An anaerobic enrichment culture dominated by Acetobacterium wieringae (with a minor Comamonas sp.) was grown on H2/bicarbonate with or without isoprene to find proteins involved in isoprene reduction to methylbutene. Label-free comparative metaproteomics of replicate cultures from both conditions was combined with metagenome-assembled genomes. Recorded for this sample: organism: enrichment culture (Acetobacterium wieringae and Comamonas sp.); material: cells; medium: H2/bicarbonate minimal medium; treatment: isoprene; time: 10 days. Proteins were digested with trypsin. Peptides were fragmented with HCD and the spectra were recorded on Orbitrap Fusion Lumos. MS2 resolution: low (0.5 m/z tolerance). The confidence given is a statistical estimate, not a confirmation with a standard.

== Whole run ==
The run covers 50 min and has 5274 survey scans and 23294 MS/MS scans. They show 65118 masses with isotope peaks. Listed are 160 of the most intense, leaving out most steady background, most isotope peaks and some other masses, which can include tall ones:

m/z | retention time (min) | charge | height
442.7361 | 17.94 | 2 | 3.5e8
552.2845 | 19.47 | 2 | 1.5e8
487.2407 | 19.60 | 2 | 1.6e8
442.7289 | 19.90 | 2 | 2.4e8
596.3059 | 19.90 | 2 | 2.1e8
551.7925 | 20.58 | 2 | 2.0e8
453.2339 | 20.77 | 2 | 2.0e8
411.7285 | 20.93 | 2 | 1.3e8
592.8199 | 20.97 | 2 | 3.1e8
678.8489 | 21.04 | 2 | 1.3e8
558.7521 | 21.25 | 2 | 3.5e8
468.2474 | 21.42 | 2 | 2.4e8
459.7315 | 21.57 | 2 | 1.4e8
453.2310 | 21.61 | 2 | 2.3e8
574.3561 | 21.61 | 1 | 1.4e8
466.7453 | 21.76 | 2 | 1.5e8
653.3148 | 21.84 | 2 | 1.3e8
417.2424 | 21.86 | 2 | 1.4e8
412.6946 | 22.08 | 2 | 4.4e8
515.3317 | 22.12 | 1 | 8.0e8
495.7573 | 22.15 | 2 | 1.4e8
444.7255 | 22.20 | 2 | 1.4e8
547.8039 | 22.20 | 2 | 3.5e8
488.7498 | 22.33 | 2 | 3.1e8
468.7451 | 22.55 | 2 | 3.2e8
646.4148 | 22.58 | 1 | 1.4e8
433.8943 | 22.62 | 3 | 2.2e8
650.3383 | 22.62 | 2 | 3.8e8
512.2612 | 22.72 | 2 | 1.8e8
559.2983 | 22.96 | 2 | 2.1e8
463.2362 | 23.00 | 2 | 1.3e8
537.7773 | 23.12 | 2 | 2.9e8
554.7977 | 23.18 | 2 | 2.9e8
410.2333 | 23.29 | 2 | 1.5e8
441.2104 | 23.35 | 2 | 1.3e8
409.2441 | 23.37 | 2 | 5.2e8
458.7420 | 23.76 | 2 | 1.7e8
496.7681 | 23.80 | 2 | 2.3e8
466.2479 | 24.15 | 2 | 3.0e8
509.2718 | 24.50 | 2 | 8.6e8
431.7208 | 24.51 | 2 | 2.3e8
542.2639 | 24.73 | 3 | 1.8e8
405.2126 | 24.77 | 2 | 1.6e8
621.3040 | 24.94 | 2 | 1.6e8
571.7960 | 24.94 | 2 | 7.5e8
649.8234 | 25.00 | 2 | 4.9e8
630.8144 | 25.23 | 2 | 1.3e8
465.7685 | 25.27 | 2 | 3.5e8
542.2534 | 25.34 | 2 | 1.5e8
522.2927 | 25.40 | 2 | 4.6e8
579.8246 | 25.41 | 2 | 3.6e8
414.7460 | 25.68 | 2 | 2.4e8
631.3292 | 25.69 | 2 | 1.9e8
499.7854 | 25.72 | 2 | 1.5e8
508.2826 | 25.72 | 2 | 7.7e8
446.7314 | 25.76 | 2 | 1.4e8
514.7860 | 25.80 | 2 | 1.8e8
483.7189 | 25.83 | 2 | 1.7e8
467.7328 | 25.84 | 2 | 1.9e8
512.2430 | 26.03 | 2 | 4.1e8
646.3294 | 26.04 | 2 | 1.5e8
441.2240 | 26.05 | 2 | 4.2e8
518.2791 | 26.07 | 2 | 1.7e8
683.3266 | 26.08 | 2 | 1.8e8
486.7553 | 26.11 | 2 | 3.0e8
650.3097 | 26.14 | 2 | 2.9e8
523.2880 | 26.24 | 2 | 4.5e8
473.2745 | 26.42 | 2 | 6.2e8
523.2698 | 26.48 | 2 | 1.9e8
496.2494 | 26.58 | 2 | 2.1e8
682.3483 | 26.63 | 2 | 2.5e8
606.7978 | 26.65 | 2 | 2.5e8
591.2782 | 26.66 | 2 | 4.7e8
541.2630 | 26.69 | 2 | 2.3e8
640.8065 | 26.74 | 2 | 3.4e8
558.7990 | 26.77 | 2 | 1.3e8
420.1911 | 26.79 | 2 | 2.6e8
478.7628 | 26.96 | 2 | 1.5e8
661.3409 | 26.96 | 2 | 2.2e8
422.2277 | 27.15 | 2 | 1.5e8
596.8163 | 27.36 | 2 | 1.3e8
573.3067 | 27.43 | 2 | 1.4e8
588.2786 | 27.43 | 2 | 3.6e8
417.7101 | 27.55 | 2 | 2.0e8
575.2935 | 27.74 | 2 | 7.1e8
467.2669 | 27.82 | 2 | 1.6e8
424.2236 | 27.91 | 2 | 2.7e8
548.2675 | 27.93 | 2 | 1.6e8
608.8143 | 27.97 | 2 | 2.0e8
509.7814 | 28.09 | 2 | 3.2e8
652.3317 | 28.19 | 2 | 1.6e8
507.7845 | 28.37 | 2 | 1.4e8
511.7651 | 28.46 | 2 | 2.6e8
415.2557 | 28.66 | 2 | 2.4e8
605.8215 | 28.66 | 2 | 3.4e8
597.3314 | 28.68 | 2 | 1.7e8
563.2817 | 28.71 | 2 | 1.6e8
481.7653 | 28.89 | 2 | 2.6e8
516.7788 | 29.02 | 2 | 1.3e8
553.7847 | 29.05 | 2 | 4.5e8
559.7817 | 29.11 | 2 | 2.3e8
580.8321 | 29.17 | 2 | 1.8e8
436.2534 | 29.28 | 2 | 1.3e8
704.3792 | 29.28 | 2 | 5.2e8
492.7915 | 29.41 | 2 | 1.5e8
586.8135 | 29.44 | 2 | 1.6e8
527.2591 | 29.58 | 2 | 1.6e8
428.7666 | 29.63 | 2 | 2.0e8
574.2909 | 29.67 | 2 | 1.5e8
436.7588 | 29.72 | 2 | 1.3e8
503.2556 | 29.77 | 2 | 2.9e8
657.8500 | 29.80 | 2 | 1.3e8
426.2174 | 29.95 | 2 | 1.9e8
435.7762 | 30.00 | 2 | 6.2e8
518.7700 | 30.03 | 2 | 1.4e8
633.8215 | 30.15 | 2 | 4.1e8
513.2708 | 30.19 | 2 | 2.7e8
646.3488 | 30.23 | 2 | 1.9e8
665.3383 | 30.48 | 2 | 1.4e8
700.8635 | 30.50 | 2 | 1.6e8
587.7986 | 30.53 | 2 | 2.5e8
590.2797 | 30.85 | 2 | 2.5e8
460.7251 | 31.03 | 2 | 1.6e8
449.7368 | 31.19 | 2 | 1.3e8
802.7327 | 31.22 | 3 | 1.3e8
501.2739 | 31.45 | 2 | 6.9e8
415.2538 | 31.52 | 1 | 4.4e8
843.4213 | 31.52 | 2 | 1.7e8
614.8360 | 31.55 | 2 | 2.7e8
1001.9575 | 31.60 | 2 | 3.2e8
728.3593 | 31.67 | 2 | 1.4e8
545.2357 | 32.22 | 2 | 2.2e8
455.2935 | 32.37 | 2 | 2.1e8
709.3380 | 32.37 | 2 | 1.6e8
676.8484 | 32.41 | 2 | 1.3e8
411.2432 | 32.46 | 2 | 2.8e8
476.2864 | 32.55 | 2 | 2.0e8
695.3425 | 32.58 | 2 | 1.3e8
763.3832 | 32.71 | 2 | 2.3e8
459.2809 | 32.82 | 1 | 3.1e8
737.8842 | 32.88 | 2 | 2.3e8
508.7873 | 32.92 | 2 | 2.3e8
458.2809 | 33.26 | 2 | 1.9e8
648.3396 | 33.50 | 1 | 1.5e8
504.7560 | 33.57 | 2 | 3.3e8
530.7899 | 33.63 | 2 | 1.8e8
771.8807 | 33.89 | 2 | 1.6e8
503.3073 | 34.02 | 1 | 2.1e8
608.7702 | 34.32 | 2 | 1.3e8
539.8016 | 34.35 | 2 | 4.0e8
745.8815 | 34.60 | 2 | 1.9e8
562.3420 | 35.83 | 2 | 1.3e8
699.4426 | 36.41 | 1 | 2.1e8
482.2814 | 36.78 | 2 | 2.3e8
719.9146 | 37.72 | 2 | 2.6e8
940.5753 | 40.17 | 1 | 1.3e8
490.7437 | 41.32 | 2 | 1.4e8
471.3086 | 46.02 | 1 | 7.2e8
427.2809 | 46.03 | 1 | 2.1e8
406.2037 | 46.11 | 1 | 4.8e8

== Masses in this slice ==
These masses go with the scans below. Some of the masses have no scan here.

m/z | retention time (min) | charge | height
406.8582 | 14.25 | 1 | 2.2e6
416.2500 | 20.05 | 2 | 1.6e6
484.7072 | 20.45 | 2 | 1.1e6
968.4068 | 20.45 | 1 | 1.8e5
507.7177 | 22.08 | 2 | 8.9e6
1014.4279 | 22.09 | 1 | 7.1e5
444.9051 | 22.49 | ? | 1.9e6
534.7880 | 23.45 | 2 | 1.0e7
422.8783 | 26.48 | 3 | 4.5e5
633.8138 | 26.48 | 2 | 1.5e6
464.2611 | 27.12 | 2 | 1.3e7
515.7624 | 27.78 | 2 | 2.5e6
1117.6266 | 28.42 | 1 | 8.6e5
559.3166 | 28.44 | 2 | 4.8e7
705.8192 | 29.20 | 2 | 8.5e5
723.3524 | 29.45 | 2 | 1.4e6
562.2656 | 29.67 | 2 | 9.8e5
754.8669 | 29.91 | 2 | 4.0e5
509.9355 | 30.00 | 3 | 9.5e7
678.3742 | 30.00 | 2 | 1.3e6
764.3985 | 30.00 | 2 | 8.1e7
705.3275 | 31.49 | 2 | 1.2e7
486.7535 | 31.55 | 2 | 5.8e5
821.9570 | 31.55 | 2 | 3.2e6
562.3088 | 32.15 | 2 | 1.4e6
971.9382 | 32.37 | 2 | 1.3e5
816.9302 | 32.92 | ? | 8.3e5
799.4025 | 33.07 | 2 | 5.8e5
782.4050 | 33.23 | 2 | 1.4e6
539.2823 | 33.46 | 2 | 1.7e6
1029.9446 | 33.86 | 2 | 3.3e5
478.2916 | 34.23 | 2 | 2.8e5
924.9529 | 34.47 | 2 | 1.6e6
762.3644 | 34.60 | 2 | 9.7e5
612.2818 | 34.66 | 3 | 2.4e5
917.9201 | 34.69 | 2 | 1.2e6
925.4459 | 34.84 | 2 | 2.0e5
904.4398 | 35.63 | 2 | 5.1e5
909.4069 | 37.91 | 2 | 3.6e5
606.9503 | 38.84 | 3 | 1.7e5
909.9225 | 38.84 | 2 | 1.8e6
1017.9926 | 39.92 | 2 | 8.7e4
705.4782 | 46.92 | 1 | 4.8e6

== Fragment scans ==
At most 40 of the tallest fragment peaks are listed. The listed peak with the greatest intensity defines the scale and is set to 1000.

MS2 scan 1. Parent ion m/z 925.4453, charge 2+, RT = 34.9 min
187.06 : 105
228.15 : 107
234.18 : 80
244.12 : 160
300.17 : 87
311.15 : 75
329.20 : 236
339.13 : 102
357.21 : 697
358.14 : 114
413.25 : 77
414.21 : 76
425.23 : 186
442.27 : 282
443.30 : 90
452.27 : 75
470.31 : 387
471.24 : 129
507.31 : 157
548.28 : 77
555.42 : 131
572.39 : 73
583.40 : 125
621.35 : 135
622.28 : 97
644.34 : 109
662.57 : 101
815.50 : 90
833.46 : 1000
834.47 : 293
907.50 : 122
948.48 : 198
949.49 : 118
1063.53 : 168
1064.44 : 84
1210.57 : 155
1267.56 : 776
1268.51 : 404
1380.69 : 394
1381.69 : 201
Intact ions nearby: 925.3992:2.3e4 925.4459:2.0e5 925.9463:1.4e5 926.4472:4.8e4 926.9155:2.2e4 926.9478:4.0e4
Candidates, best first:
#1 LGGEIIGFDDPN[+0.9840]NSSVSK: medium, 80%
#2 LGGEIIGFDDPNN[+0.9840]SSVSK: very low, 15%
The site of the modification is ambiguous.
Peak assignments (first sequence): 234.18 (y2 +SK), 507.31 (y5 +SSV), 621.35 (y6 +N), 833.46 (y8 +PN[+0.9840]), 948.48 (y9 +D), 1063.53 (y10 +D), 1210.57 (y11 +F), 1267.56 (y12 +G), 1380.69 (y13 +I), 228.15 (b3 +LGG), 357.21 (b4 +E), 470.31 (b5 +I), 583.40 (b6 +I), 815.50 (y8-H2O), 339.13 (b4-H2O), 452.27 (b5-H2O), 329.20 (a4), 442.27 (a5), 555.42 (a6), 358.14 (b4 M+1), 471.24 (b5 M+1), 834.47 (y8 M+1), 949.49 (y9 M+1), 1064.44 (y10 M+1), 1268.51 (y12 M+1), 1381.69 (y13 M+1)

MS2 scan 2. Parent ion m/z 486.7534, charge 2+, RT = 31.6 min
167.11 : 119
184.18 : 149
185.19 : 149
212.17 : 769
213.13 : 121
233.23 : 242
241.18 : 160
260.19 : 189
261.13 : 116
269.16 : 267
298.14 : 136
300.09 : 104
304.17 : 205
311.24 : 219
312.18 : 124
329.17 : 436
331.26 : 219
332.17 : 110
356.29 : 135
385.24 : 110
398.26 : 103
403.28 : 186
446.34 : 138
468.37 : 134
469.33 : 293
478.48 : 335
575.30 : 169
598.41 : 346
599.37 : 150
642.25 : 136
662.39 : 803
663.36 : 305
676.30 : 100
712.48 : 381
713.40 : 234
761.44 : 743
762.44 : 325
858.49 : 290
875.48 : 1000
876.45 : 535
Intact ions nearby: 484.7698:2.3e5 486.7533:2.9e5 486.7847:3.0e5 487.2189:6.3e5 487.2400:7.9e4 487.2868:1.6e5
Candidates, best first:
#1 PNVSEDALK: high, 99%
Peak assignments: 260.19 (y2 +LK), 331.26 (y3 +A), 446.34 (y4 +D), 575.30 (y5 +E), 662.39 (y6 +S), 761.44 (y7 +V), 875.48 (y8 +N), 212.17 (b2 +PN), 311.24 (b3 +V), 398.26 (b4 +S), 642.25 (b6 +ED), 858.49 (y8-NH3), 184.18 (a2), 663.36 (y6 M+1), 762.44 (y7 M+1), 876.45 (y8 M+1)

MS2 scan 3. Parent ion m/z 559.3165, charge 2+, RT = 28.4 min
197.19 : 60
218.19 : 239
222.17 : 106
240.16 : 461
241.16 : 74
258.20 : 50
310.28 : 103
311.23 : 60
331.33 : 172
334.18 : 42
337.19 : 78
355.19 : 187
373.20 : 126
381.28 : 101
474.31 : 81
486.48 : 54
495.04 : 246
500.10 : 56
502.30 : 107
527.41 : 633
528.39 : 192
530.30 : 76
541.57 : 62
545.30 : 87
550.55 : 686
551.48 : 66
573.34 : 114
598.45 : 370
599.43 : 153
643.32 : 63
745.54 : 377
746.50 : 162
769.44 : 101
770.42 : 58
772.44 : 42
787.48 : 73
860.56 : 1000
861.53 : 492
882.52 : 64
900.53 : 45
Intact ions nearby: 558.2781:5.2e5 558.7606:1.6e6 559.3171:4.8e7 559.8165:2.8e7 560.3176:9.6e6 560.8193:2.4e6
Candidates, best first:
#1 EKDFAPVIAK: high, 99%
Peak assignments: 218.19 (y2 +AK), 331.33 (y3 +I), 527.41 (y5 +PV), 598.45 (y6 +A), 745.54 (y7 +F), 860.56 (y8 +D), 495.04 (y9++ +K), 258.20 (b2 +EK), 373.20 (b3 +D), 787.48 (b7), 900.53 (b8 +I), 240.16 (b2-H2O), 355.19 (b3-H2O), 502.30 (b4-H2O), 573.34 (b5-H2O), 769.44 (b7-H2O), 882.52 (b8-H2O), 550.55 (precursor-H2O++), 528.39 (y5 M+1), 599.43 (y6 M+1), 746.50 (y7 M+1), 861.53 (y8 M+1)

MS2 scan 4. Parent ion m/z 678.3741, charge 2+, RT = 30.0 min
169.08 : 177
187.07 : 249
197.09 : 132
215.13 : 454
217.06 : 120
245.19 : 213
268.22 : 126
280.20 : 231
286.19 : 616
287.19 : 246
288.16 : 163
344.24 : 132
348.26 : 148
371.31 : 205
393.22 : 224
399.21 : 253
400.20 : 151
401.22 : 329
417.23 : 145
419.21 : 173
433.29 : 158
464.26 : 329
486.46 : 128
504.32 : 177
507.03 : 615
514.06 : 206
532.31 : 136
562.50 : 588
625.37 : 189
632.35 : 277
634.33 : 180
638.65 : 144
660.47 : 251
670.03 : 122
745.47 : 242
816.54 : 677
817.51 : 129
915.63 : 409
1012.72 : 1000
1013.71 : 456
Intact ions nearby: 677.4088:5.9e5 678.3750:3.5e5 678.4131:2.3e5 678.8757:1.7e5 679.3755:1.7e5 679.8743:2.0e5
Candidates, best first:
#1 VDEPVAIDEIKK: high, 99%
Peak assignments: 632.35 (y5), 745.47 (y6 +I), 816.54 (y7 +A), 915.63 (y8 +V), 1012.72 (y9 +P), 507.03 (y9++), 215.13 (b2 +VD), 344.24 (b3 +E), 371.31 (y3-NH3), 562.50 (y10-H2O++), 197.09 (b2-H2O), 187.07 (a2), 817.51 (y7 M+1), 1013.71 (y9 M+1)

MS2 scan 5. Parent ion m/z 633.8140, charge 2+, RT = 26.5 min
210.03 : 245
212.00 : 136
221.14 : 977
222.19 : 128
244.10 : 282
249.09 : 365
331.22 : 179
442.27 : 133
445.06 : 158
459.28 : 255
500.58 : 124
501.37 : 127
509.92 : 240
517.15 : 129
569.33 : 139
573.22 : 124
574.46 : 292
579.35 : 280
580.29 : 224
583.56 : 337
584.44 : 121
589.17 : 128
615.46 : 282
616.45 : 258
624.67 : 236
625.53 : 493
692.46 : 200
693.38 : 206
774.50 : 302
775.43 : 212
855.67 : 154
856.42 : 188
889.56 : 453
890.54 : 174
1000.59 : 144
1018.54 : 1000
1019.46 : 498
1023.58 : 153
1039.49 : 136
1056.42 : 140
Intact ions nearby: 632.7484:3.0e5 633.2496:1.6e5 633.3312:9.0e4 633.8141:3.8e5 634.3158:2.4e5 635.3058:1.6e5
Candidates, best first:
#1 TFEDSLDKSPK: high, 99%
Peak assignments: 244.10 (y2 +PK), 331.22 (y3 +S), 459.28 (y4 +K), 574.46 (y5 +D), 774.50 (y7 +SL), 889.56 (y8 +D), 1018.54 (y9 +E), 509.92 (y9++), 583.56 (y10++ +F), 249.09 (b2 +TF), 580.29 (b5 +EDS), 693.38 (b6 +L), 1023.58 (b9 +DKS), 442.27 (y4-NH3), 221.14 (a2), 624.67 (precursor-H2O++), 890.54 (y8 M+1), 1019.46 (y9 M+1)

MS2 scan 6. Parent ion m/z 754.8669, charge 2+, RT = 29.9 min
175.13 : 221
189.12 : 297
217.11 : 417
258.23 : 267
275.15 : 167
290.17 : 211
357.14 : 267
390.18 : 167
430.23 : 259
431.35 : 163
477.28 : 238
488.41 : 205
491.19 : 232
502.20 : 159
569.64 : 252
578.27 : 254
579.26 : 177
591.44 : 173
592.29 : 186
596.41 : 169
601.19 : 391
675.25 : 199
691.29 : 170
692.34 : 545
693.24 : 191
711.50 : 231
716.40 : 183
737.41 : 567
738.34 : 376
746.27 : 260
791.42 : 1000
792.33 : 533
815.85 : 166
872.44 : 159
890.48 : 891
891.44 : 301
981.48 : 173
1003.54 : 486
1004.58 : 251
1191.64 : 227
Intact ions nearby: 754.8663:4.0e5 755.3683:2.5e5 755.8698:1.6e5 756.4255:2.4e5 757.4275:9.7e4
Candidates, best first:
#1 SETGMLVVNTSDQK: high, 99%
Peak assignments: 275.15 (y2 +QK), 390.18 (y3 +D), 477.28 (y4 +S), 578.27 (y5 +T), 692.34 (y6 +N), 791.42 (y7 +V), 890.48 (y8 +V), 1003.54 (y9 +L), 502.20 (y9++), 1191.64 (y11 +GM), 596.41 (y11++), 711.50 (y13++ +ET), 217.11 (b2 +SE), 258.23 (y2-NH3), 675.25 (y6-NH3), 872.44 (y8-H2O), 357.14 (b4-H2O), 601.19 (b6-H2O), 189.12 (a2), 290.17 (a3), 693.24 (y6 M+1), 792.33 (y7 M+1), 891.44 (y8 M+1), 1004.58 (y9 M+1)

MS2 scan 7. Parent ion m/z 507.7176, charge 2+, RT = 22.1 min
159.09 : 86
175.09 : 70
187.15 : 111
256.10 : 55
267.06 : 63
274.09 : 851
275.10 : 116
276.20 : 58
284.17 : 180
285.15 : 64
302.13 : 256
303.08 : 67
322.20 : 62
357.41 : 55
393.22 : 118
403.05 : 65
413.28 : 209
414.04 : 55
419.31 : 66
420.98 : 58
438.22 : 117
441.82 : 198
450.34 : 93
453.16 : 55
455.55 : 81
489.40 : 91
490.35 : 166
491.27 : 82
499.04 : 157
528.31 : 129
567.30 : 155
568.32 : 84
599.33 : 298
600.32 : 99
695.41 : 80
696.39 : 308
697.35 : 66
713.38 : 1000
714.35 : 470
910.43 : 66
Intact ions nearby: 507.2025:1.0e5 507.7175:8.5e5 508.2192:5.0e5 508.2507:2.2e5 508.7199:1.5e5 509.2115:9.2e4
Candidates, best first:
#1 DWNADHEK: high, 99%
Peak assignments: 276.20 (y2 +EK), 413.28 (y3 +H), 528.31 (y4 +D), 599.33 (y5 +A), 713.38 (y6 +N), 357.41 (y6++), 450.34 (y7++ +W), 302.13 (b2 +DW), 695.41 (y6-H2O), 284.17 (b2-H2O), 274.09 (a2), 499.04 (precursor-H2O++), 159.09 (Imm-W), 600.32 (y5 M+1), 714.35 (y6 M+1)

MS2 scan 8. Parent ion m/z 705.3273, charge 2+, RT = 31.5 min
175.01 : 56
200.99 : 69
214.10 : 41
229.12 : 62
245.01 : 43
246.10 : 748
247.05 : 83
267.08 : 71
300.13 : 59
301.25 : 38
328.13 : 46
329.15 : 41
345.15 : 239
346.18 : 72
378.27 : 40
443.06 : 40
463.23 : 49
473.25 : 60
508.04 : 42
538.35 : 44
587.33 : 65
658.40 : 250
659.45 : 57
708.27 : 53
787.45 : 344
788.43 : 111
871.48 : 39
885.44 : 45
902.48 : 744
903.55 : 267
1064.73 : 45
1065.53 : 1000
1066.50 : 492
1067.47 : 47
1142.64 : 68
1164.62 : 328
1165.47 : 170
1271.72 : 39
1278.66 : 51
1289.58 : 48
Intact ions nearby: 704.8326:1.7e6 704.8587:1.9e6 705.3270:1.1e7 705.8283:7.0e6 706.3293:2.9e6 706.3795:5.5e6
Candidates, best first:
#1 MNVYDEANNLAR: high, 99%
Peak assignments: 175.01 (y1 +R), 473.25 (y4 +NLA), 587.33 (y5 +N), 658.40 (y6 +A), 787.45 (y7 +E), 902.48 (y8 +D), 1065.53 (y9 +Y), 1164.62 (y10 +V), 1278.66 (y11 +N), 345.15 (b3 +MNV), 885.44 (y8-NH3), 328.13 (b3-NH3), 246.10 (b2 or y2), 659.45 (y6 M+1), 788.43 (y7 M+1), 903.55 (y8 M+1), 1066.50 (y9 M+1), 1165.47 (y10 M+1)

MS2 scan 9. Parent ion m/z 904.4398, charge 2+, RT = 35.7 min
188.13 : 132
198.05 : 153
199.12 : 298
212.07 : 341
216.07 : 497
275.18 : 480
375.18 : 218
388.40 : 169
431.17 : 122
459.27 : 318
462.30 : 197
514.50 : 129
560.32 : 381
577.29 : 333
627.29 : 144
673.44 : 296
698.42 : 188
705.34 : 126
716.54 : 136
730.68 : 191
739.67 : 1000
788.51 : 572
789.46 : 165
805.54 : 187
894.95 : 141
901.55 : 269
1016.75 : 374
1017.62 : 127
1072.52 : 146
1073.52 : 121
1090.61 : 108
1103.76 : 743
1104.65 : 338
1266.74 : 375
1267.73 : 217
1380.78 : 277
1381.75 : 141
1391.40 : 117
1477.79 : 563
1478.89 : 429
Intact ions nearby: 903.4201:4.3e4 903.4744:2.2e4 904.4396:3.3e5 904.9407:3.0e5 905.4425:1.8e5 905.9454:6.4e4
Candidates, best first:
#1 NTDPNYSDIDLTAIAGK: high, 99%
Peak assignments: 275.18 (y3 +AGK), 388.40 (y4 +I), 459.27 (y5 +A), 560.32 (y6 +T), 673.44 (y7 +L), 788.51 (y8 +D), 901.55 (y9 +I), 1016.75 (y10 +D), 1103.76 (y11 +S), 1266.74 (y12 +Y), 1380.78 (y13 +N), 1477.79 (y14 +P), 739.67 (y14++), 216.07 (b2 +NT), 705.34 (b6), 730.68 (y14-H2O++), 198.05 (b2-H2O), 199.12 (b2-NH3), 188.13 (a2), 789.46 (y8 M+1), 1017.62 (y10 M+1), 1104.65 (y11 M+1), 1267.73 (y12 M+1), 1381.75 (y13 M+1), 1478.89 (y14 M+1)

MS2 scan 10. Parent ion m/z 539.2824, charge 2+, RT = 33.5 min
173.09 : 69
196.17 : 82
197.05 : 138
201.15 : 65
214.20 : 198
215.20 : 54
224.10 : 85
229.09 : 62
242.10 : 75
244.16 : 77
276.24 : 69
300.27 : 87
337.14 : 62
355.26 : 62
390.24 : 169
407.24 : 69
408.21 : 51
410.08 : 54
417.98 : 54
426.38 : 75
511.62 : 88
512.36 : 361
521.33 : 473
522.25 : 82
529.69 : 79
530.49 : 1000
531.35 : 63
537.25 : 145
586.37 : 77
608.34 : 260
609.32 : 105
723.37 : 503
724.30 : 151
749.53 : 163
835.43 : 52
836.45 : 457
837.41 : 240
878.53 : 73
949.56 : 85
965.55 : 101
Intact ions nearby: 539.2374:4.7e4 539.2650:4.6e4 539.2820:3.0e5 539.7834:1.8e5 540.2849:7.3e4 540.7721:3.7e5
Candidates, best first:
#1 QLLDAFGGEK: high, 99%
Peak assignments: 276.24 (y2 +EK), 390.24 (y4 +GG), 537.25 (y5 +F), 608.34 (y6 +A), 723.37 (y7 +D), 836.45 (y8 +L), 949.56 (y9 +L), 242.10 (b2 +QL), 355.26 (b3 +L), 224.10 (b2-H2O), 337.14 (b3-H2O), 214.20 (a2), 530.49 (precursor-H2O++), 609.32 (y6 M+1), 724.30 (y7 M+1), 837.41 (y8 M+1)

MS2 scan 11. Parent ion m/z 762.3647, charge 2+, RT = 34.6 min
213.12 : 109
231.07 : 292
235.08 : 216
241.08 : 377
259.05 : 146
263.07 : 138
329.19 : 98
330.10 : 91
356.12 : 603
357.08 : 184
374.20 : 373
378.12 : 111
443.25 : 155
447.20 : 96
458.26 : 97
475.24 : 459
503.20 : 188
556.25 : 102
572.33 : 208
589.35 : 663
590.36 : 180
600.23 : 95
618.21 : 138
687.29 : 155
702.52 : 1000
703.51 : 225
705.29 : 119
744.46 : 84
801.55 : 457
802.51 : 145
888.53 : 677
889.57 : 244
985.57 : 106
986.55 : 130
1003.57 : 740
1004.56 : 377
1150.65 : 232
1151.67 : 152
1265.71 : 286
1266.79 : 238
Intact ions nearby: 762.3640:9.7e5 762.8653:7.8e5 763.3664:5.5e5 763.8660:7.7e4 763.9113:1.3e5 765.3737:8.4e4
Candidates, best first:
#1 EEDFDSVINTNLK: high, 99%
Peak assignments: 475.24 (y4), 589.35 (y5 +N), 702.52 (y6 +I), 801.55 (y7 +V), 888.53 (y8 +S), 1003.57 (y9 +D), 1150.65 (y10 +F), 1265.71 (y11 +D), 259.05 (b2 +EE), 458.26 (y4-NH3), 572.33 (y5-NH3), 985.57 (y9-H2O), 986.55 (y9-NH3), 241.08 (b2-H2O), 356.12 (b3-H2O), 503.20 (b4-H2O), 618.21 (b5-H2O), 705.29 (b6-H2O), 231.07 (a2), 374.20 (b3 or y3), 357.08 (b3-H2O M+1), 590.36 (y5 M+1), 703.51 (y6 M+1), 802.51 (y7 M+1), 889.57 (y8 M+1), 1004.56 (y9 M+1), 1151.67 (y10 M+1), 1266.79 (y11 M+1)

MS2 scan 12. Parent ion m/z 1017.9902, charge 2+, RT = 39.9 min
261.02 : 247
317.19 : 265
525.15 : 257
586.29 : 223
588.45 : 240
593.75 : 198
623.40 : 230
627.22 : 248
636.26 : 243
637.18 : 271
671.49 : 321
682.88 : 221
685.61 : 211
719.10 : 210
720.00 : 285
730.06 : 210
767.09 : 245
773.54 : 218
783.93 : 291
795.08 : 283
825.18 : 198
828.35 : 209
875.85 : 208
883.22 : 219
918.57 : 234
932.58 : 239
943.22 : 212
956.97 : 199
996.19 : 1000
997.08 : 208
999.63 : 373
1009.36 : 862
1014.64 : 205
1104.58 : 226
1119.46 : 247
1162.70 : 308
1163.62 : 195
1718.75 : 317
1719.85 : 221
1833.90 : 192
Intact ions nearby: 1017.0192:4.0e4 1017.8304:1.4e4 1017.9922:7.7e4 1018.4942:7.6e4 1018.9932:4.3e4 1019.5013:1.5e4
Candidates, best first: no confident match

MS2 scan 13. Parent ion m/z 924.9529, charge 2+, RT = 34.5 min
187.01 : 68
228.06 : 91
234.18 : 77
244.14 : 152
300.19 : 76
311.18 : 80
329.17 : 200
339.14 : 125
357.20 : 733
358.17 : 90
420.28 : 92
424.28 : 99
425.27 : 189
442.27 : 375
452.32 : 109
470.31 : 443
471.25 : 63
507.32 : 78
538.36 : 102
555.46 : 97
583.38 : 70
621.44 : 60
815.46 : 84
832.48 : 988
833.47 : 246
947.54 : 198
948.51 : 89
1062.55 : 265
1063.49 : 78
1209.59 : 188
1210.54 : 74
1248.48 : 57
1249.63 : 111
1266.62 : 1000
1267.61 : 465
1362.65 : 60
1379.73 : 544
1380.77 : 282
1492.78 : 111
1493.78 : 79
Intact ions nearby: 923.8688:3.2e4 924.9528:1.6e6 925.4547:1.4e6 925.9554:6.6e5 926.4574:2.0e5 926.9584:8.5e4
Candidates, best first:
#1 LGGEIIGFDDPNNSSVSK: high, 99%
Peak assignments: 234.18 (y2 +SK), 420.28 (y4 +SV), 507.32 (y5 +S), 621.44 (y6 +N), 832.48 (y8 +PN), 947.54 (y9 +D), 1062.55 (y10 +D), 1209.59 (y11 +F), 1266.62 (y12 +G), 1379.73 (y13 +I), 1492.78 (y14 +I), 228.06 (b3 +LGG), 357.20 (b4 +E), 470.31 (b5 +I), 583.38 (b6 +I), 815.46 (y8-NH3), 1248.48 (y12-H2O), 1249.63 (y12-NH3), 1362.65 (y13-NH3), 339.14 (b4-H2O), 452.32 (b5-H2O), 329.17 (a4), 442.27 (a5), 555.46 (a6), 358.17 (b4 M+1), 471.25 (b5 M+1), 833.47 (y8 M+1), 948.51 (y9 M+1), 1063.49 (y10 M+1), 1267.61 (y12 M+1), 1380.77 (y13 M+1), 1493.78 (y14 M+1)

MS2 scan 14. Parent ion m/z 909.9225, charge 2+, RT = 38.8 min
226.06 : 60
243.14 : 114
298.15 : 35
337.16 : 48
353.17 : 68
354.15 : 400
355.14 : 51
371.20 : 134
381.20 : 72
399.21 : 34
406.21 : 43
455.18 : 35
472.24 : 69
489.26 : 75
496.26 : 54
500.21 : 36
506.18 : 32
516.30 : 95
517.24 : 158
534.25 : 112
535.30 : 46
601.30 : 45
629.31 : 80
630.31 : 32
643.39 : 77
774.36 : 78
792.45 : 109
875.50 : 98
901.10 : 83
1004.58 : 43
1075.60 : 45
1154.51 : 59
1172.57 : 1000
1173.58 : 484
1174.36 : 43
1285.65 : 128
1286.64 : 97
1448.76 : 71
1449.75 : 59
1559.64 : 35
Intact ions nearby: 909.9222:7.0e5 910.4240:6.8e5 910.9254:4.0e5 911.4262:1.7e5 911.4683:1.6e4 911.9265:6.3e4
Candidates, best first:
#1 QNQYIPAETMFDSFK: high, 99%
Peak assignments: 381.20 (y3 +SFK), 496.26 (y4 +D), 774.36 (y6 +MF), 875.50 (y7 +T), 1004.58 (y8 +E), 1075.60 (y9 +A), 1172.57 (y10 +P), 1285.65 (y11 +I), 1448.76 (y12 +Y), 243.14 (b2 +QN), 371.20 (b3 +Q), 534.25 (b4 +Y), 1154.51 (y10-H2O), 1559.64 (y13-NH3), 226.06 (b2-NH3), 353.17 (b3-H2O), 354.15 (b3-NH3), 516.30 (b4-H2O), 517.24 (b4-NH3), 629.31 (b5-H2O), 506.18 (a4), 901.10 (precursor-H2O++), 355.14 (b3-NH3 M+1), 535.30 (b4 M+1), 1173.58 (y10 M+1), 1286.64 (y11 M+1), 1449.75 (y12 M+1)

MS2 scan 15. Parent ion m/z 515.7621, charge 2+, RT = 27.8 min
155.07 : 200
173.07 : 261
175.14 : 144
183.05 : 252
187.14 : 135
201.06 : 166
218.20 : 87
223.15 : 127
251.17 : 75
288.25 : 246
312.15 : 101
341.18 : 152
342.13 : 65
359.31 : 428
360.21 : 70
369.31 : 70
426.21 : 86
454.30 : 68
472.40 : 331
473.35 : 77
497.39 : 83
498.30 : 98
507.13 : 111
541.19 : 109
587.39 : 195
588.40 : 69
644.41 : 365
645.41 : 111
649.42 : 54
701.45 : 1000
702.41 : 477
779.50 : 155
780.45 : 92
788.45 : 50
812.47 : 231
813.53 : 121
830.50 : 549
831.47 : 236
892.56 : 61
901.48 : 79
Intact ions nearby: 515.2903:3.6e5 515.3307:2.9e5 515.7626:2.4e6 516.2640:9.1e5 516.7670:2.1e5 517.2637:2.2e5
Candidates, best first:
#1 EAEGGDLALR: high, 99%
Peak assignments: 175.14 (y1 +R), 288.25 (y2 +L), 359.31 (y3 +A), 472.40 (y4 +L), 587.39 (y5 +D), 644.41 (y6 +G), 701.45 (y7 +G), 830.50 (y8 +E), 901.48 (y9 +A), 201.06 (b2 +EA), 341.18 (y3-H2O), 454.30 (y4-H2O), 812.47 (y8-H2O), 183.05 (b2-H2O), 312.15 (b3-H2O), 369.31 (b4-H2O), 426.21 (b5-H2O), 541.19 (b6-H2O), 173.07 (a2), 507.13 (precursor-H2O++), 360.21 (y3 M+1), 473.35 (y4 M+1), 588.40 (y5 M+1), 645.41 (y6 M+1), 702.41 (y7 M+1), 813.53 (y8-H2O M+1), 831.47 (y8 M+1)

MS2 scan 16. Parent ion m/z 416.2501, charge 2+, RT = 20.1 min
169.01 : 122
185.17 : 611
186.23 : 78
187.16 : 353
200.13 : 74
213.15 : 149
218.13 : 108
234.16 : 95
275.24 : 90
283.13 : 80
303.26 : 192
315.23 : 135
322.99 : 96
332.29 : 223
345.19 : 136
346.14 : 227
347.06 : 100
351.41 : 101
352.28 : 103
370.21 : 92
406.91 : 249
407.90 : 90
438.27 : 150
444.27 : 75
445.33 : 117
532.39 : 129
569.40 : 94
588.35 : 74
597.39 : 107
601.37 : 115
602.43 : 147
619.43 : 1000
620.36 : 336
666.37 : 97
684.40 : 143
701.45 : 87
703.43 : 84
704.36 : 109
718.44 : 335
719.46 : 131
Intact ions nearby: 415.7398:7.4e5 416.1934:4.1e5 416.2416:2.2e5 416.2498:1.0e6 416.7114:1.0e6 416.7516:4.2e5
Candidates, best first: no peptide assigned

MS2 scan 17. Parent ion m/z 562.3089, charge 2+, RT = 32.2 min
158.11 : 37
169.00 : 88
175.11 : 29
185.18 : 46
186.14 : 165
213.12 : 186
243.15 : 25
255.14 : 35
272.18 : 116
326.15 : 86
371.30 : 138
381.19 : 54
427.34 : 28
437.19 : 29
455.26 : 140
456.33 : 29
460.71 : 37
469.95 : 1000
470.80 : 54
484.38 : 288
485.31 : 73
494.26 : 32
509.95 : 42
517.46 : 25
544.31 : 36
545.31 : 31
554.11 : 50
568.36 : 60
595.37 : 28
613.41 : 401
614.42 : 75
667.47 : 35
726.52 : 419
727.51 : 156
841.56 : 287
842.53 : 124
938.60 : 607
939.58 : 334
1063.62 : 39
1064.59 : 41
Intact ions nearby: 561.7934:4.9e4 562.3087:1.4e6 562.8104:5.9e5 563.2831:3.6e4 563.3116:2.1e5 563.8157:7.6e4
Candidates, best first:
#1 ANPDLEIVPR: high, 99%
Peak assignments: 175.11 (y1 +R), 272.18 (y2 +P), 371.30 (y3 +V), 484.38 (y4 +I), 613.41 (y5 +E), 726.52 (y6 +L), 841.56 (y7 +D), 938.60 (y8 +P), 469.95 (y8++), 186.14 (b2 +AN), 595.37 (y5-H2O), 169.00 (b2-NH3), 381.19 (b4-NH3), 494.26 (b5-NH3), 485.31 (y4 M+1), 614.42 (y5 M+1), 727.51 (y6 M+1), 842.53 (y7 M+1), 939.58 (y8 M+1)

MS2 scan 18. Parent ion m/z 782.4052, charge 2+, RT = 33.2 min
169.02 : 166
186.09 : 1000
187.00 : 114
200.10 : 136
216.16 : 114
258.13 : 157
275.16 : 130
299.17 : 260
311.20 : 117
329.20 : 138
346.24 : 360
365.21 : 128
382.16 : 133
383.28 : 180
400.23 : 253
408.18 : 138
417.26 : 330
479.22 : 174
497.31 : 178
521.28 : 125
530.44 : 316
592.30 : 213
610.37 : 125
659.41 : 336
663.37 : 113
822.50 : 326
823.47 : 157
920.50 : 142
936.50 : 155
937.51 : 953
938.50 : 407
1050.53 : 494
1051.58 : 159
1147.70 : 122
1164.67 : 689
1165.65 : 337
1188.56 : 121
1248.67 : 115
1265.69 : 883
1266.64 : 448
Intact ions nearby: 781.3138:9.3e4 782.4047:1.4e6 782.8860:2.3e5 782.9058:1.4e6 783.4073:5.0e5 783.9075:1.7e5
Candidates, best first:
#1 ANITNIDYELAAQK: high, 99%
Peak assignments: 275.16 (y2 +QK), 346.24 (y3 +A), 417.26 (y4 +A), 530.44 (y5 +L), 659.41 (y6 +E), 822.50 (y7 +Y), 937.51 (y8 +D), 1050.53 (y9 +I), 1164.67 (y10 +N), 1265.69 (y11 +T), 186.09 (b2 +AN), 299.17 (b3 +I), 400.23 (b4 +T), 1147.70 (b10), 258.13 (y2-NH3), 329.20 (y3-NH3), 920.50 (y8-NH3), 1248.67 (y11-NH3), 169.02 (b2-NH3), 382.16 (b4-H2O), 383.28 (b4-NH3), 497.31 (b5-NH3), 610.37 (b6-NH3), 823.47 (y7 M+1), 938.50 (y8 M+1), 1051.58 (y9 M+1), 1165.65 (y10 M+1), 1266.64 (y11 M+1)

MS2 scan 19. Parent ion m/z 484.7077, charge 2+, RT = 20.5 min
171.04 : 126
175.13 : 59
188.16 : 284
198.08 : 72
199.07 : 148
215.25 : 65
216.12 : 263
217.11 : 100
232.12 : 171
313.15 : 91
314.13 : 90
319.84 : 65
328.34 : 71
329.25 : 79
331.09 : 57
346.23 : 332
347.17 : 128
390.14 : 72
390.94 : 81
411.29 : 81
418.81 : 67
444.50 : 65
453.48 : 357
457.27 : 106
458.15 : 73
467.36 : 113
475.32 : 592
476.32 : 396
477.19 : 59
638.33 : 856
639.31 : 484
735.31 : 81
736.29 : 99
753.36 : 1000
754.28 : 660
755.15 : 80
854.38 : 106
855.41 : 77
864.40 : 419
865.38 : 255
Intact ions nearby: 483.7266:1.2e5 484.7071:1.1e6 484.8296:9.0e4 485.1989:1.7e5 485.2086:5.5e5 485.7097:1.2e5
Candidates, best first:
#1 NTDYENGR: high, 99%
Peak assignments: 175.13 (y1 +R), 232.12 (y2 +G), 346.23 (y3 +N), 475.32 (y4 +E), 638.33 (y5 +Y), 319.84 (y5++), 753.36 (y6 +D), 854.38 (y7 +T), 216.12 (b2 +NT), 331.09 (b3 +D), 215.25 (y2-NH3), 328.34 (y3-H2O), 329.25 (y3-NH3), 457.27 (y4-H2O), 735.31 (y6-H2O), 736.29 (y6-NH3), 418.81 (y7-H2O++), 198.08 (b2-H2O), 199.07 (b2-NH3), 313.15 (b3-H2O), 188.16 (a2)

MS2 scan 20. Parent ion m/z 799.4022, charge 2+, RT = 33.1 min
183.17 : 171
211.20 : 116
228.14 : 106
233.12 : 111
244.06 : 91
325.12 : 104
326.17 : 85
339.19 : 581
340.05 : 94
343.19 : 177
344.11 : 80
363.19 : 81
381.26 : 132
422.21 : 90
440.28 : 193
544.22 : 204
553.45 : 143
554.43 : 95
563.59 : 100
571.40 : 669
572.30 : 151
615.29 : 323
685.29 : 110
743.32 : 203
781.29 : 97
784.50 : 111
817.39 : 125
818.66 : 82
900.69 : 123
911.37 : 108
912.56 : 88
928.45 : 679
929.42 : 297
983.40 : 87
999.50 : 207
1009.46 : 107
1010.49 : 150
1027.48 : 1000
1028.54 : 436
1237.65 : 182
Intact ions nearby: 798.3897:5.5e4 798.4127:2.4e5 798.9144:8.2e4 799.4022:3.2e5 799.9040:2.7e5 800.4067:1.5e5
Candidates, best first:
#1 NEHYAQGQVPLQTL: high, 99%
Peak assignments: 233.12 (y2 +TL), 571.40 (y5 +PLQ), 244.06 (b2 +NE), 381.26 (b3 +H), 544.22 (b4 +Y), 615.29 (b5 +A), 743.32 (b6 +Q), 928.45 (b8 +GQ), 1027.48 (b9 +V), 1237.65 (b11 +PL), 343.19 (y3-H2O), 553.45 (y5-H2O), 363.19 (b3-H2O), 911.37 (b8-NH3), 1009.46 (b9-H2O), 1010.49 (b9-NH3), 999.50 (a9), 572.30 (y5 M+1), 929.42 (b8 M+1), 1028.54 (b9 M+1)

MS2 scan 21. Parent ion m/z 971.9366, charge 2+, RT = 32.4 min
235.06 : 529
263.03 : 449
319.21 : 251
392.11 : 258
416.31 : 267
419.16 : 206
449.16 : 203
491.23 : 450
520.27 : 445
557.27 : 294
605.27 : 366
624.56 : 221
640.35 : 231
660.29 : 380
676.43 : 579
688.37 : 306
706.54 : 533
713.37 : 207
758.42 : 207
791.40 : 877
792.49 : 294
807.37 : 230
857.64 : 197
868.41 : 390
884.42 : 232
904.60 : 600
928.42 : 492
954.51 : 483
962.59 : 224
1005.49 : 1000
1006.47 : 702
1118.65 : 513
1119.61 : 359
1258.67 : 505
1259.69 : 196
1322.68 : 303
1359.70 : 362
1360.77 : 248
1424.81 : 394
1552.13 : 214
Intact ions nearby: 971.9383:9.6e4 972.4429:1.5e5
Candidates, best first:
#1 DFEGATGM[+15.9949]ITIDANGDATK: high, 99%
Peak assignments: 319.21 (y3 +ATK), 491.23 (y5 +GD), 605.27 (y6 +N), 676.43 (y7 +A), 791.40 (y8 +D), 904.60 (y9 +I), 1005.49 (y10 +T), 1118.65 (y11 +I), 1322.68 (y13 +GM[+15.9949]), 263.03 (b2 +DF), 392.11 (b3 +E), 449.16 (b4 +G), 520.27 (b5 +A), 416.31 (y4-H2O), 624.56 (y12-H2O++), 660.29 (b7-H2O), 807.37 (b8-H2O), 235.06 (a2), 792.49 (y8 M+1), 1006.47 (y10 M+1), 1119.61 (y11 M+1)

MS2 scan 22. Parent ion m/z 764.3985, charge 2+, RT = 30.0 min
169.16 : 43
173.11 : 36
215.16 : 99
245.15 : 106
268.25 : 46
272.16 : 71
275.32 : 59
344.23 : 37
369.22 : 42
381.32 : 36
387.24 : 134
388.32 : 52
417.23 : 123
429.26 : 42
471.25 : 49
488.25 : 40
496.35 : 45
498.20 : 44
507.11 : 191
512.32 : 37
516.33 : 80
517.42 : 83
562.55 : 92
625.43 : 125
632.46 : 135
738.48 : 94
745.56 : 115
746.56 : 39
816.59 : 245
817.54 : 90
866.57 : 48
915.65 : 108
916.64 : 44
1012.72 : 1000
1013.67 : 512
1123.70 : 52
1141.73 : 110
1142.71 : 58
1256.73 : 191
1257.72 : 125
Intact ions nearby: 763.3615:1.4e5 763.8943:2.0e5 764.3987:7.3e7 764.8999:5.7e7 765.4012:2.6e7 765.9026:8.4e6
Compared with scan 4, the neutral mass is about 172.05 Da heavier. The two peak together, so the shorter may have broken off the longer in the ion source. Recurring here: that scan's y5, y6, y7, y8, y9 and y9++. Moved by the same mass: that scan's b2 to 387.24 (b4 here), b3 to 516.33 (b5 here).
Candidates, best first:
#1 GDVDEPVAIDEIKK: high, 99%
Peak assignments: 275.32 (y2 +KK), 517.42 (y4 +EI), 632.46 (y5 +D), 745.56 (y6 +I), 816.59 (y7 +A), 915.65 (y8 +V), 1012.72 (y9 +P), 507.11 (y9++), 1141.73 (y10 +E), 1256.73 (y11 +D), 173.11 (b2 +GD), 272.16 (b3 +V), 387.24 (b4 +D), 516.33 (b5 +E), 1123.70 (y10-H2O), 562.55 (y10-H2O++), 369.22 (b4-H2O), 498.20 (b5-H2O), 488.25 (a5), 746.56 (y6 M+1), 817.54 (y7 M+1), 916.64 (y8 M+1), 1013.67 (y9 M+1), 1142.71 (y10 M+1), 1257.72 (y11 M+1)

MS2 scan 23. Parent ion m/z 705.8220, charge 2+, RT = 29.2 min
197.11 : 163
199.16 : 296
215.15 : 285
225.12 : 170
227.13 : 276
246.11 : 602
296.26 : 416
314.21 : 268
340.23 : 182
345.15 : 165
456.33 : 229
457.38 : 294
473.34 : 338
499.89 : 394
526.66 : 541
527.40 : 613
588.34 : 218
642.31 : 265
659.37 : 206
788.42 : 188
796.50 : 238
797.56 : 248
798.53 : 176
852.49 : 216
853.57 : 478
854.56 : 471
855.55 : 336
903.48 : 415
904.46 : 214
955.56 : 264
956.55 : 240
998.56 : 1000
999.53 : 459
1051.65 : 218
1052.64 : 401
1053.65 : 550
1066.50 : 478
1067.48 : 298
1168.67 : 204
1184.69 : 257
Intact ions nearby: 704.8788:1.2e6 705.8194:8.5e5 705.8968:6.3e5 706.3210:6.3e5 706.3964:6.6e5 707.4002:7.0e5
Candidates, best first:
#1 MNVYDEAN[+0.9840]NLAR: medium, 70%
#2 MNVYDEANN[+0.9840]LAR: very low, 25%
The site of the modification is ambiguous.
Peak assignments (first sequence): 473.34 (y4), 588.34 (y5 +N[+0.9840]), 659.37 (y6 +A), 788.42 (y7 +E), 903.48 (y8 +D), 1066.50 (y9 +Y), 345.15 (b3 +MNV), 456.33 (y4-NH3), 642.31 (y6-NH3), 246.11 (b2 or y2), 904.46 (y8 M+1), 1067.48 (y9 M+1)

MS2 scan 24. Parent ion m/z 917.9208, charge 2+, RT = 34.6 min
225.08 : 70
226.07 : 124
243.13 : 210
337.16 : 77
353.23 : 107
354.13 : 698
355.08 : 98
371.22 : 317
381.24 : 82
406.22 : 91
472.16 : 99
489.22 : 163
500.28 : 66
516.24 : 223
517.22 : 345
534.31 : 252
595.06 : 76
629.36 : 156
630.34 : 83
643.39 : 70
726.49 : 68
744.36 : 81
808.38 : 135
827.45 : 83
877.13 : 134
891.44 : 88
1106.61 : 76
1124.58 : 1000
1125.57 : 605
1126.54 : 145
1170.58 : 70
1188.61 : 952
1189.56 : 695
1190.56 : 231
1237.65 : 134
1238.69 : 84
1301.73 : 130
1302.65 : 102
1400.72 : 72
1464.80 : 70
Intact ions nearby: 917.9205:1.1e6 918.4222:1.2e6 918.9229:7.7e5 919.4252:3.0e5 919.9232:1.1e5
Against scan 14, the neutral mass is about 16.00 Da heavier. Shared peaks include that scan's b2, b3, b4 and y3. Moved by the same mass: that scan's y7 to 891.44, y10 to 1188.61, y11 to 1301.73, y12 to 1464.80.
Candidates, best first:
#1 QNQYIPAETM[+15.9949]FDSFK: high, 99%
Peak assignments: 381.24 (y3 +SFK), 643.39 (y5 +FD), 891.44 (y7 +TM[+15.9949]), 1188.61 (y10 +PAE), 595.06 (y10++), 1301.73 (y11 +I), 1464.80 (y12 +Y), 243.13 (b2 +QN), 371.22 (b3 +Q), 534.31 (b4 +Y), 744.36 (b6 +IP), 1170.58 (y10-H2O), 225.08 (b2-H2O), 226.07 (b2-NH3), 353.23 (b3-H2O), 354.13 (b3-NH3), 516.24 (b4-H2O), 517.22 (b4-NH3), 629.36 (b5-H2O), 726.49 (b6-H2O), 355.08 (b3-NH3 M+1), 1189.56 (y10 M+1), 1302.65 (y11 M+1)

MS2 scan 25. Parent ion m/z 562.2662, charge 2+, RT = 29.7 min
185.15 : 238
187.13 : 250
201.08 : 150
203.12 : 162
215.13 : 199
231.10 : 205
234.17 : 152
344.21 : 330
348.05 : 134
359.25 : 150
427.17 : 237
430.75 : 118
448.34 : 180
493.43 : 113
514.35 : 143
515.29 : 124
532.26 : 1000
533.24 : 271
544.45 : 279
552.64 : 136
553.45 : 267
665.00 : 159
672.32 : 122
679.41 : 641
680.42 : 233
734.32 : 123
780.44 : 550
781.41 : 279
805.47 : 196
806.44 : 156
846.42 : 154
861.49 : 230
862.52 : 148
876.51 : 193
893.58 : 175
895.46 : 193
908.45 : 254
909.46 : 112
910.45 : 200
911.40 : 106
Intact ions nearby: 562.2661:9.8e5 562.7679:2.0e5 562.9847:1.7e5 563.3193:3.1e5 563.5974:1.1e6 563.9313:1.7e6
Candidates, best first:
#1 DDLTFPSSNK: fairly high, 90%
Peak assignments: 532.26 (y5), 679.41 (y6 +F), 780.44 (y7 +T), 893.58 (y8 +L), 231.10 (b2 +DD), 344.21 (b3 +L), 514.35 (y5-H2O), 876.51 (y8-NH3), 427.17 (b4-H2O), 203.12 (a2), 553.45 (precursor-H2O++), 533.24 (y5 M+1), 680.42 (y6 M+1), 781.41 (y7 M+1)

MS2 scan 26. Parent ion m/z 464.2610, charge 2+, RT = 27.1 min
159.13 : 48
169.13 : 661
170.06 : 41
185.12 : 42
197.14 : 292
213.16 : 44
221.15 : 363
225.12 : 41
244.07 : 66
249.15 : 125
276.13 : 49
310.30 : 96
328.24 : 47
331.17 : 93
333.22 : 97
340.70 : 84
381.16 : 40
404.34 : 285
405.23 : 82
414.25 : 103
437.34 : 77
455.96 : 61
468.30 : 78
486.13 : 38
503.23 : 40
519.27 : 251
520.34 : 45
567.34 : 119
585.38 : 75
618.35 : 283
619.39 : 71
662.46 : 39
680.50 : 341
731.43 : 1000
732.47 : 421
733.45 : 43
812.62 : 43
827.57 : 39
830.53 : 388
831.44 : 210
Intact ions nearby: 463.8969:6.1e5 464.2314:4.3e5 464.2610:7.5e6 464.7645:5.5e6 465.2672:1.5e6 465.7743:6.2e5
Candidates, best first:
#1 PVLVDAGEK: high, 99%
Peak assignments: 276.13 (y2 +EK), 333.22 (y3 +G), 404.34 (y4 +A), 519.27 (y5 +D), 618.35 (y6 +V), 731.43 (y7 +L), 830.53 (y8 +V), 197.14 (b2 +PV), 310.30 (b3 +L), 812.62 (y8-H2O), 169.13 (a2), 405.23 (y4 M+1), 520.34 (y5 M+1), 619.39 (y6 M+1), 732.47 (y7 M+1), 831.44 (y8 M+1)

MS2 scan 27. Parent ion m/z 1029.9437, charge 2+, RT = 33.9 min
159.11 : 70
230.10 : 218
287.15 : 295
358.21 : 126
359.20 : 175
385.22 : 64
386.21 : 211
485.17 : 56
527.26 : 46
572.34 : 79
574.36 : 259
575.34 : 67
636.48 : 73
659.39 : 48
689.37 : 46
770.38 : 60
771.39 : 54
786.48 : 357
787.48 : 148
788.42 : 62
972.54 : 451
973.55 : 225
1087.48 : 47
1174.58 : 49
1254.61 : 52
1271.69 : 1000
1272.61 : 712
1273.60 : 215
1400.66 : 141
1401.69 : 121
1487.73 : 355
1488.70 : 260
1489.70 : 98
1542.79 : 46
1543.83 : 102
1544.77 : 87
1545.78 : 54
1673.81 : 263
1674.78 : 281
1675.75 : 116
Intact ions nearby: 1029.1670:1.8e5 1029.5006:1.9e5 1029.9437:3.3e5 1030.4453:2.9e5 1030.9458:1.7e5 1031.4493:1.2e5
Candidates, best first:
#1 NDGVWSEPSDWPDSQPSR: high, 99%
Peak assignments: 359.20 (y3 +PSR), 574.36 (y5 +SQ), 689.37 (y6 +D), 786.48 (y7 +P), 972.54 (y8 +W), 1174.58 (y10 +SD), 1271.69 (y11 +P), 636.48 (y11++), 1400.66 (y12 +E), 1487.73 (y13 +S), 1673.81 (y14 +W), 230.10 (b2 +ND), 287.15 (b3 +G), 386.21 (b4 +V), 572.34 (b5 +W), 659.39 (b6 +S), 788.42 (b7 +E), 1273.60 (b11), 1254.61 (y11-NH3), 770.38 (b7-H2O), 358.21 (a4), 159.11 (Imm-W), 575.34 (y5 M+1), 787.48 (y7 M+1), 973.55 (y8 M+1), 1272.61 (y11 M+1), 1401.69 (y12 M+1), 1488.70 (y13 M+1), 1674.78 (y14 M+1)

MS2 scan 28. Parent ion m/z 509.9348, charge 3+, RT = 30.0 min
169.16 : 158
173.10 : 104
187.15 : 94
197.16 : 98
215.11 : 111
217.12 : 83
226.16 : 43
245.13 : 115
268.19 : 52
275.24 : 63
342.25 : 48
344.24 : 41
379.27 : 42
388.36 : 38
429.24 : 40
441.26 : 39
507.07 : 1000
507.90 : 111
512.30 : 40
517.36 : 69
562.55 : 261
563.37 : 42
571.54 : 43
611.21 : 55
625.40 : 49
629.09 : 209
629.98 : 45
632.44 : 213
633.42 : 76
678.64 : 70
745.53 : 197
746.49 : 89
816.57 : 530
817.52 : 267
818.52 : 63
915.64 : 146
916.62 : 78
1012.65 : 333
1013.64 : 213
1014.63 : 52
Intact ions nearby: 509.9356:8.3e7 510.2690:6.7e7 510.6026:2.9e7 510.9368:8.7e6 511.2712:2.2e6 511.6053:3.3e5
Same neutral mass as scan 22, in a different charge state and at about the same time. Shared peaks include that scan's y2, y4, y5, y6, y7, y8, y9 and y9++.
Candidates, best first:
#1 GDVDEPVAIDEIKK: high, 99%
Peak assignments: 275.24 (y2 +KK), 388.36 (y3 +I), 517.36 (y4 +E), 632.44 (y5 +D), 745.53 (y6 +I), 816.57 (y7 +A), 915.64 (y8 +V), 1012.65 (y9 +P), 507.07 (y9++), 571.54 (y10++ +E), 629.09 (y11++ +D), 678.64 (y12++ +V), 173.10 (b2 +GD), 633.42 (y5 M+1), 746.49 (y6 M+1), 817.52 (y7 M+1), 916.62 (y8 M+1), 1013.64 (y9 M+1)

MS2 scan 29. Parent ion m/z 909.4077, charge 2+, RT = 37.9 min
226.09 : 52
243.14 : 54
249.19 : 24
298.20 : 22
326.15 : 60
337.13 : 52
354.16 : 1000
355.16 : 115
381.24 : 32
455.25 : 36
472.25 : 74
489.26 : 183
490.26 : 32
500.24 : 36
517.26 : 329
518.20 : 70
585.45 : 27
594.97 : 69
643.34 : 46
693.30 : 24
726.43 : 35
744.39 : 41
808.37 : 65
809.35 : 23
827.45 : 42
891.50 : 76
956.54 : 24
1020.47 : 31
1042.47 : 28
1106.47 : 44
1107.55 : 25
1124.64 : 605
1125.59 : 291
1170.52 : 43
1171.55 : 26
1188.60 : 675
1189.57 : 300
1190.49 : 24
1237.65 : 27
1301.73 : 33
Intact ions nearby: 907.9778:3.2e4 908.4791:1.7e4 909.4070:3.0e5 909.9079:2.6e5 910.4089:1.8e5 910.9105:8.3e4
Compared with scan 24, the neutral mass is about 17.03 Da lighter. Recurring here: that scan's y3, y5, y7, y10, y10++ and y11. Moved by the same mass: that scan's b2 to 226.09, b3 to 354.16, b4 to 517.26.
Candidates, best first:
#1 [-17.0265]-QNQYIPAETM[+15.9949]FDSFK: high, 99%
Peak assignments: 381.24 (y3 +SFK), 643.34 (y5 +FD), 891.50 (y7 +TM[+15.9949]), 1020.47 (y8 +E), 1188.60 (y10 +PA), 594.97 (y10++), 1301.73 (y11 +I), 226.09 (b2 +[-17.0265]-QN), 354.16 (b3 +Q), 517.26 (b4 +Y), 1170.52 (y10-H2O), 337.13 (b3-NH3), 500.24 (b4-NH3), 326.15 (a3), 489.26 (a4), 355.16 (b3 M+1), 518.20 (b4 M+1), 1189.57 (y10 M+1)

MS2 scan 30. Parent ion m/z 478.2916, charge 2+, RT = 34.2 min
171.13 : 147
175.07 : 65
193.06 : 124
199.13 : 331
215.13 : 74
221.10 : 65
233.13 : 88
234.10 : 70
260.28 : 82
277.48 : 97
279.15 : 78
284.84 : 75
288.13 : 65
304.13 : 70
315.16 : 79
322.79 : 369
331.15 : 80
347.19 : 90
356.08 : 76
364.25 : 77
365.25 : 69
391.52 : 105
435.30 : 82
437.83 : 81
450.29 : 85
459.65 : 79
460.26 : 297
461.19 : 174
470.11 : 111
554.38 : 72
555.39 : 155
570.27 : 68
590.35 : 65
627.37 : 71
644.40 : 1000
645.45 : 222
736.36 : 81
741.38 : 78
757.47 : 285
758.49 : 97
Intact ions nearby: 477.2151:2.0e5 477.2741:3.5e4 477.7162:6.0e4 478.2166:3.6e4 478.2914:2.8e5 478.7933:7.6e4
Candidates, best first:
#1 VVIPQMIR: fairly high, 95%
Peak assignments: 175.07 (y1 +R), 288.13 (y2 +I), 644.40 (y5 +PQM), 322.79 (y5++), 757.47 (y6 +I), 199.13 (b2 +VV), 627.37 (y5-NH3), 171.13 (a2), 470.11 (precursor-NH3++), 645.45 (y5 M+1), 758.49 (y6 M+1)

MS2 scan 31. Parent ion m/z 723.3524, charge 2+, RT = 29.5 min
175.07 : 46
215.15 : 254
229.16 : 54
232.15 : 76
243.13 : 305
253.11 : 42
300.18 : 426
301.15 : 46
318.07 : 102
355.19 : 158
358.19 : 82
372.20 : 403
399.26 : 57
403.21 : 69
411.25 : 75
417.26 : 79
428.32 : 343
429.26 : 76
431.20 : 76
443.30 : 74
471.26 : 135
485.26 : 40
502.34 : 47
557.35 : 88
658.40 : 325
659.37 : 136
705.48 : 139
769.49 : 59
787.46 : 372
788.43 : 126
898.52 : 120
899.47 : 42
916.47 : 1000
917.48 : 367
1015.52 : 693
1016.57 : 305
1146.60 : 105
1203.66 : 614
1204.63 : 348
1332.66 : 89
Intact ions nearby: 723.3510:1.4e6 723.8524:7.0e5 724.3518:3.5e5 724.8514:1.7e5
Candidates, best first:
#1 LEGMVEETEPVGR: high, 99%
Peak assignments: 175.07 (y1 +R), 232.15 (y2 +G), 428.32 (y4 +PV), 557.35 (y5 +E), 658.40 (y6 +T), 787.46 (y7 +E), 916.47 (y8 +E), 1015.52 (y9 +V), 1146.60 (y10 +M), 1203.66 (y11 +G), 1332.66 (y12 +E), 243.13 (b2 +LE), 300.18 (b3 +G), 431.20 (b4 +M), 659.37 (b6 +VE), 788.43 (b7 +E), 411.25 (y4-NH3), 769.49 (y7-H2O), 898.52 (y8-H2O), 403.21 (a4), 502.34 (a5), 215.15 (a2 or y2-NH3), 429.26 (y4 M+1), 917.48 (y8 M+1), 1016.57 (y9 M+1), 1204.63 (y11 M+1)

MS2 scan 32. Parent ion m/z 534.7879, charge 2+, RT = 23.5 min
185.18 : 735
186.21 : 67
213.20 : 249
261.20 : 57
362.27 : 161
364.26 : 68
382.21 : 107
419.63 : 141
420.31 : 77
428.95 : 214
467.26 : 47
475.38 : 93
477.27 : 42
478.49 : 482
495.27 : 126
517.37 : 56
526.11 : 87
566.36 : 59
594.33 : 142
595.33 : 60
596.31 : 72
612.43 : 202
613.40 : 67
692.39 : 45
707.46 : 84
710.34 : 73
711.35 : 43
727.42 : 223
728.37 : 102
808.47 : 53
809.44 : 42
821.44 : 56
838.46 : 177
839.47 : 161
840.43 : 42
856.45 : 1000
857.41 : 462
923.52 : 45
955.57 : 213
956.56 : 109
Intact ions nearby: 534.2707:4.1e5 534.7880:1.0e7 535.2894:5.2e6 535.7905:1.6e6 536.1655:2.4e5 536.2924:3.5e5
Candidates, best first:
#1 LVEDHITNK: high, 99%
Peak assignments: 261.20 (y2 +NK), 362.27 (y3 +T), 475.38 (y4 +I), 612.43 (y5 +H), 727.42 (y6 +D), 364.26 (y6++), 856.45 (y7 +E), 428.95 (y7++), 955.57 (y8 +V), 478.49 (y8++), 213.20 (b2 +LV), 594.33 (b5 +EDH), 707.46 (b6 +I), 808.47 (b7 +T), 710.34 (y6-NH3), 838.46 (y7-H2O), 185.18 (a2), 566.36 (a5), 526.11 (precursor-H2O++), 613.40 (y5 M+1), 711.35 (y6-NH3 M+1), 728.37 (y6 M+1), 857.41 (y7 M+1), 956.56 (y8 M+1)

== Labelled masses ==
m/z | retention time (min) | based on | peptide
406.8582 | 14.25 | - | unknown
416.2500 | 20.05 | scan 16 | unknown
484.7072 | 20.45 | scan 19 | NTDYENGR
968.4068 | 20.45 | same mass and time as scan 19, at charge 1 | NTDYENGR
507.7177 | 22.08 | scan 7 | DWNADHEK
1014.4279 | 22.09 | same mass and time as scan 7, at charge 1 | DWNADHEK
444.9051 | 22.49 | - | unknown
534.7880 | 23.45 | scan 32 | LVEDHITNK
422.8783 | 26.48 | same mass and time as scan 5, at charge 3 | TFEDSLDKSPK
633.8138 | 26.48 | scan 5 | TFEDSLDKSPK
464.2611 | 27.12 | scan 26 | PVLVDAGEK
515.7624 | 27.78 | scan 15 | EAEGGDLALR
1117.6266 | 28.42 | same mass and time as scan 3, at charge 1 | EKDFAPVIAK
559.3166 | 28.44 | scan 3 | EKDFAPVIAK
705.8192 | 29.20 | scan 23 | MNVYDEAN[+0.9840]NLAR (site uncertain)
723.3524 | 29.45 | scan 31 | LEGMVEETEPVGR
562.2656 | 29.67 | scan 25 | DDLTFPSSNK
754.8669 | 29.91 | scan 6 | SETGMLVVNTSDQK
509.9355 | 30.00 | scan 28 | GDVDEPVAIDEIKK
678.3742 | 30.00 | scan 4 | VDEPVAIDEIKK
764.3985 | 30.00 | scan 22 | GDVDEPVAIDEIKK
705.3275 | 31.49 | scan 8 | MNVYDEANNLAR
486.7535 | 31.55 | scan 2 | PNVSEDALK
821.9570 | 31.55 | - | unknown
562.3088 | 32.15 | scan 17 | ANPDLEIVPR
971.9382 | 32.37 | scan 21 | DFEGATGM[+15.9949]ITIDANGDATK
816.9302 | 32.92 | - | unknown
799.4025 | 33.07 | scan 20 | NEHYAQGQVPLQTL
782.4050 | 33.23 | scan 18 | ANITNIDYELAAQK
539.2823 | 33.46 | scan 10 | QLLDAFGGEK
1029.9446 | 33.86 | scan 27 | NDGVWSEPSDWPDSQPSR
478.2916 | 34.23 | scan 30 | VVIPQMIR
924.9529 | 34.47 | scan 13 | LGGEIIGFDDPNNSSVSK
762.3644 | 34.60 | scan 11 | EEDFDSVINTNLK
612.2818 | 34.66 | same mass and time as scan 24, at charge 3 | QNQYIPAETM[+15.9949]FDSFK
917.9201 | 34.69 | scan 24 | QNQYIPAETM[+15.9949]FDSFK
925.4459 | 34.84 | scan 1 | LGGEIIGFDDPN[+0.9840]NSSVSK (site uncertain)
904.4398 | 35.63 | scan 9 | NTDPNYSDIDLTAIAGK
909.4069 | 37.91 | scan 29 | [-17.0265]-QNQYIPAETM[+15.9949]FDSFK
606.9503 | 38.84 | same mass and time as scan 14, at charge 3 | QNQYIPAETMFDSFK
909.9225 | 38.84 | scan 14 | QNQYIPAETMFDSFK
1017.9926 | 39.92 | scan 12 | unknown
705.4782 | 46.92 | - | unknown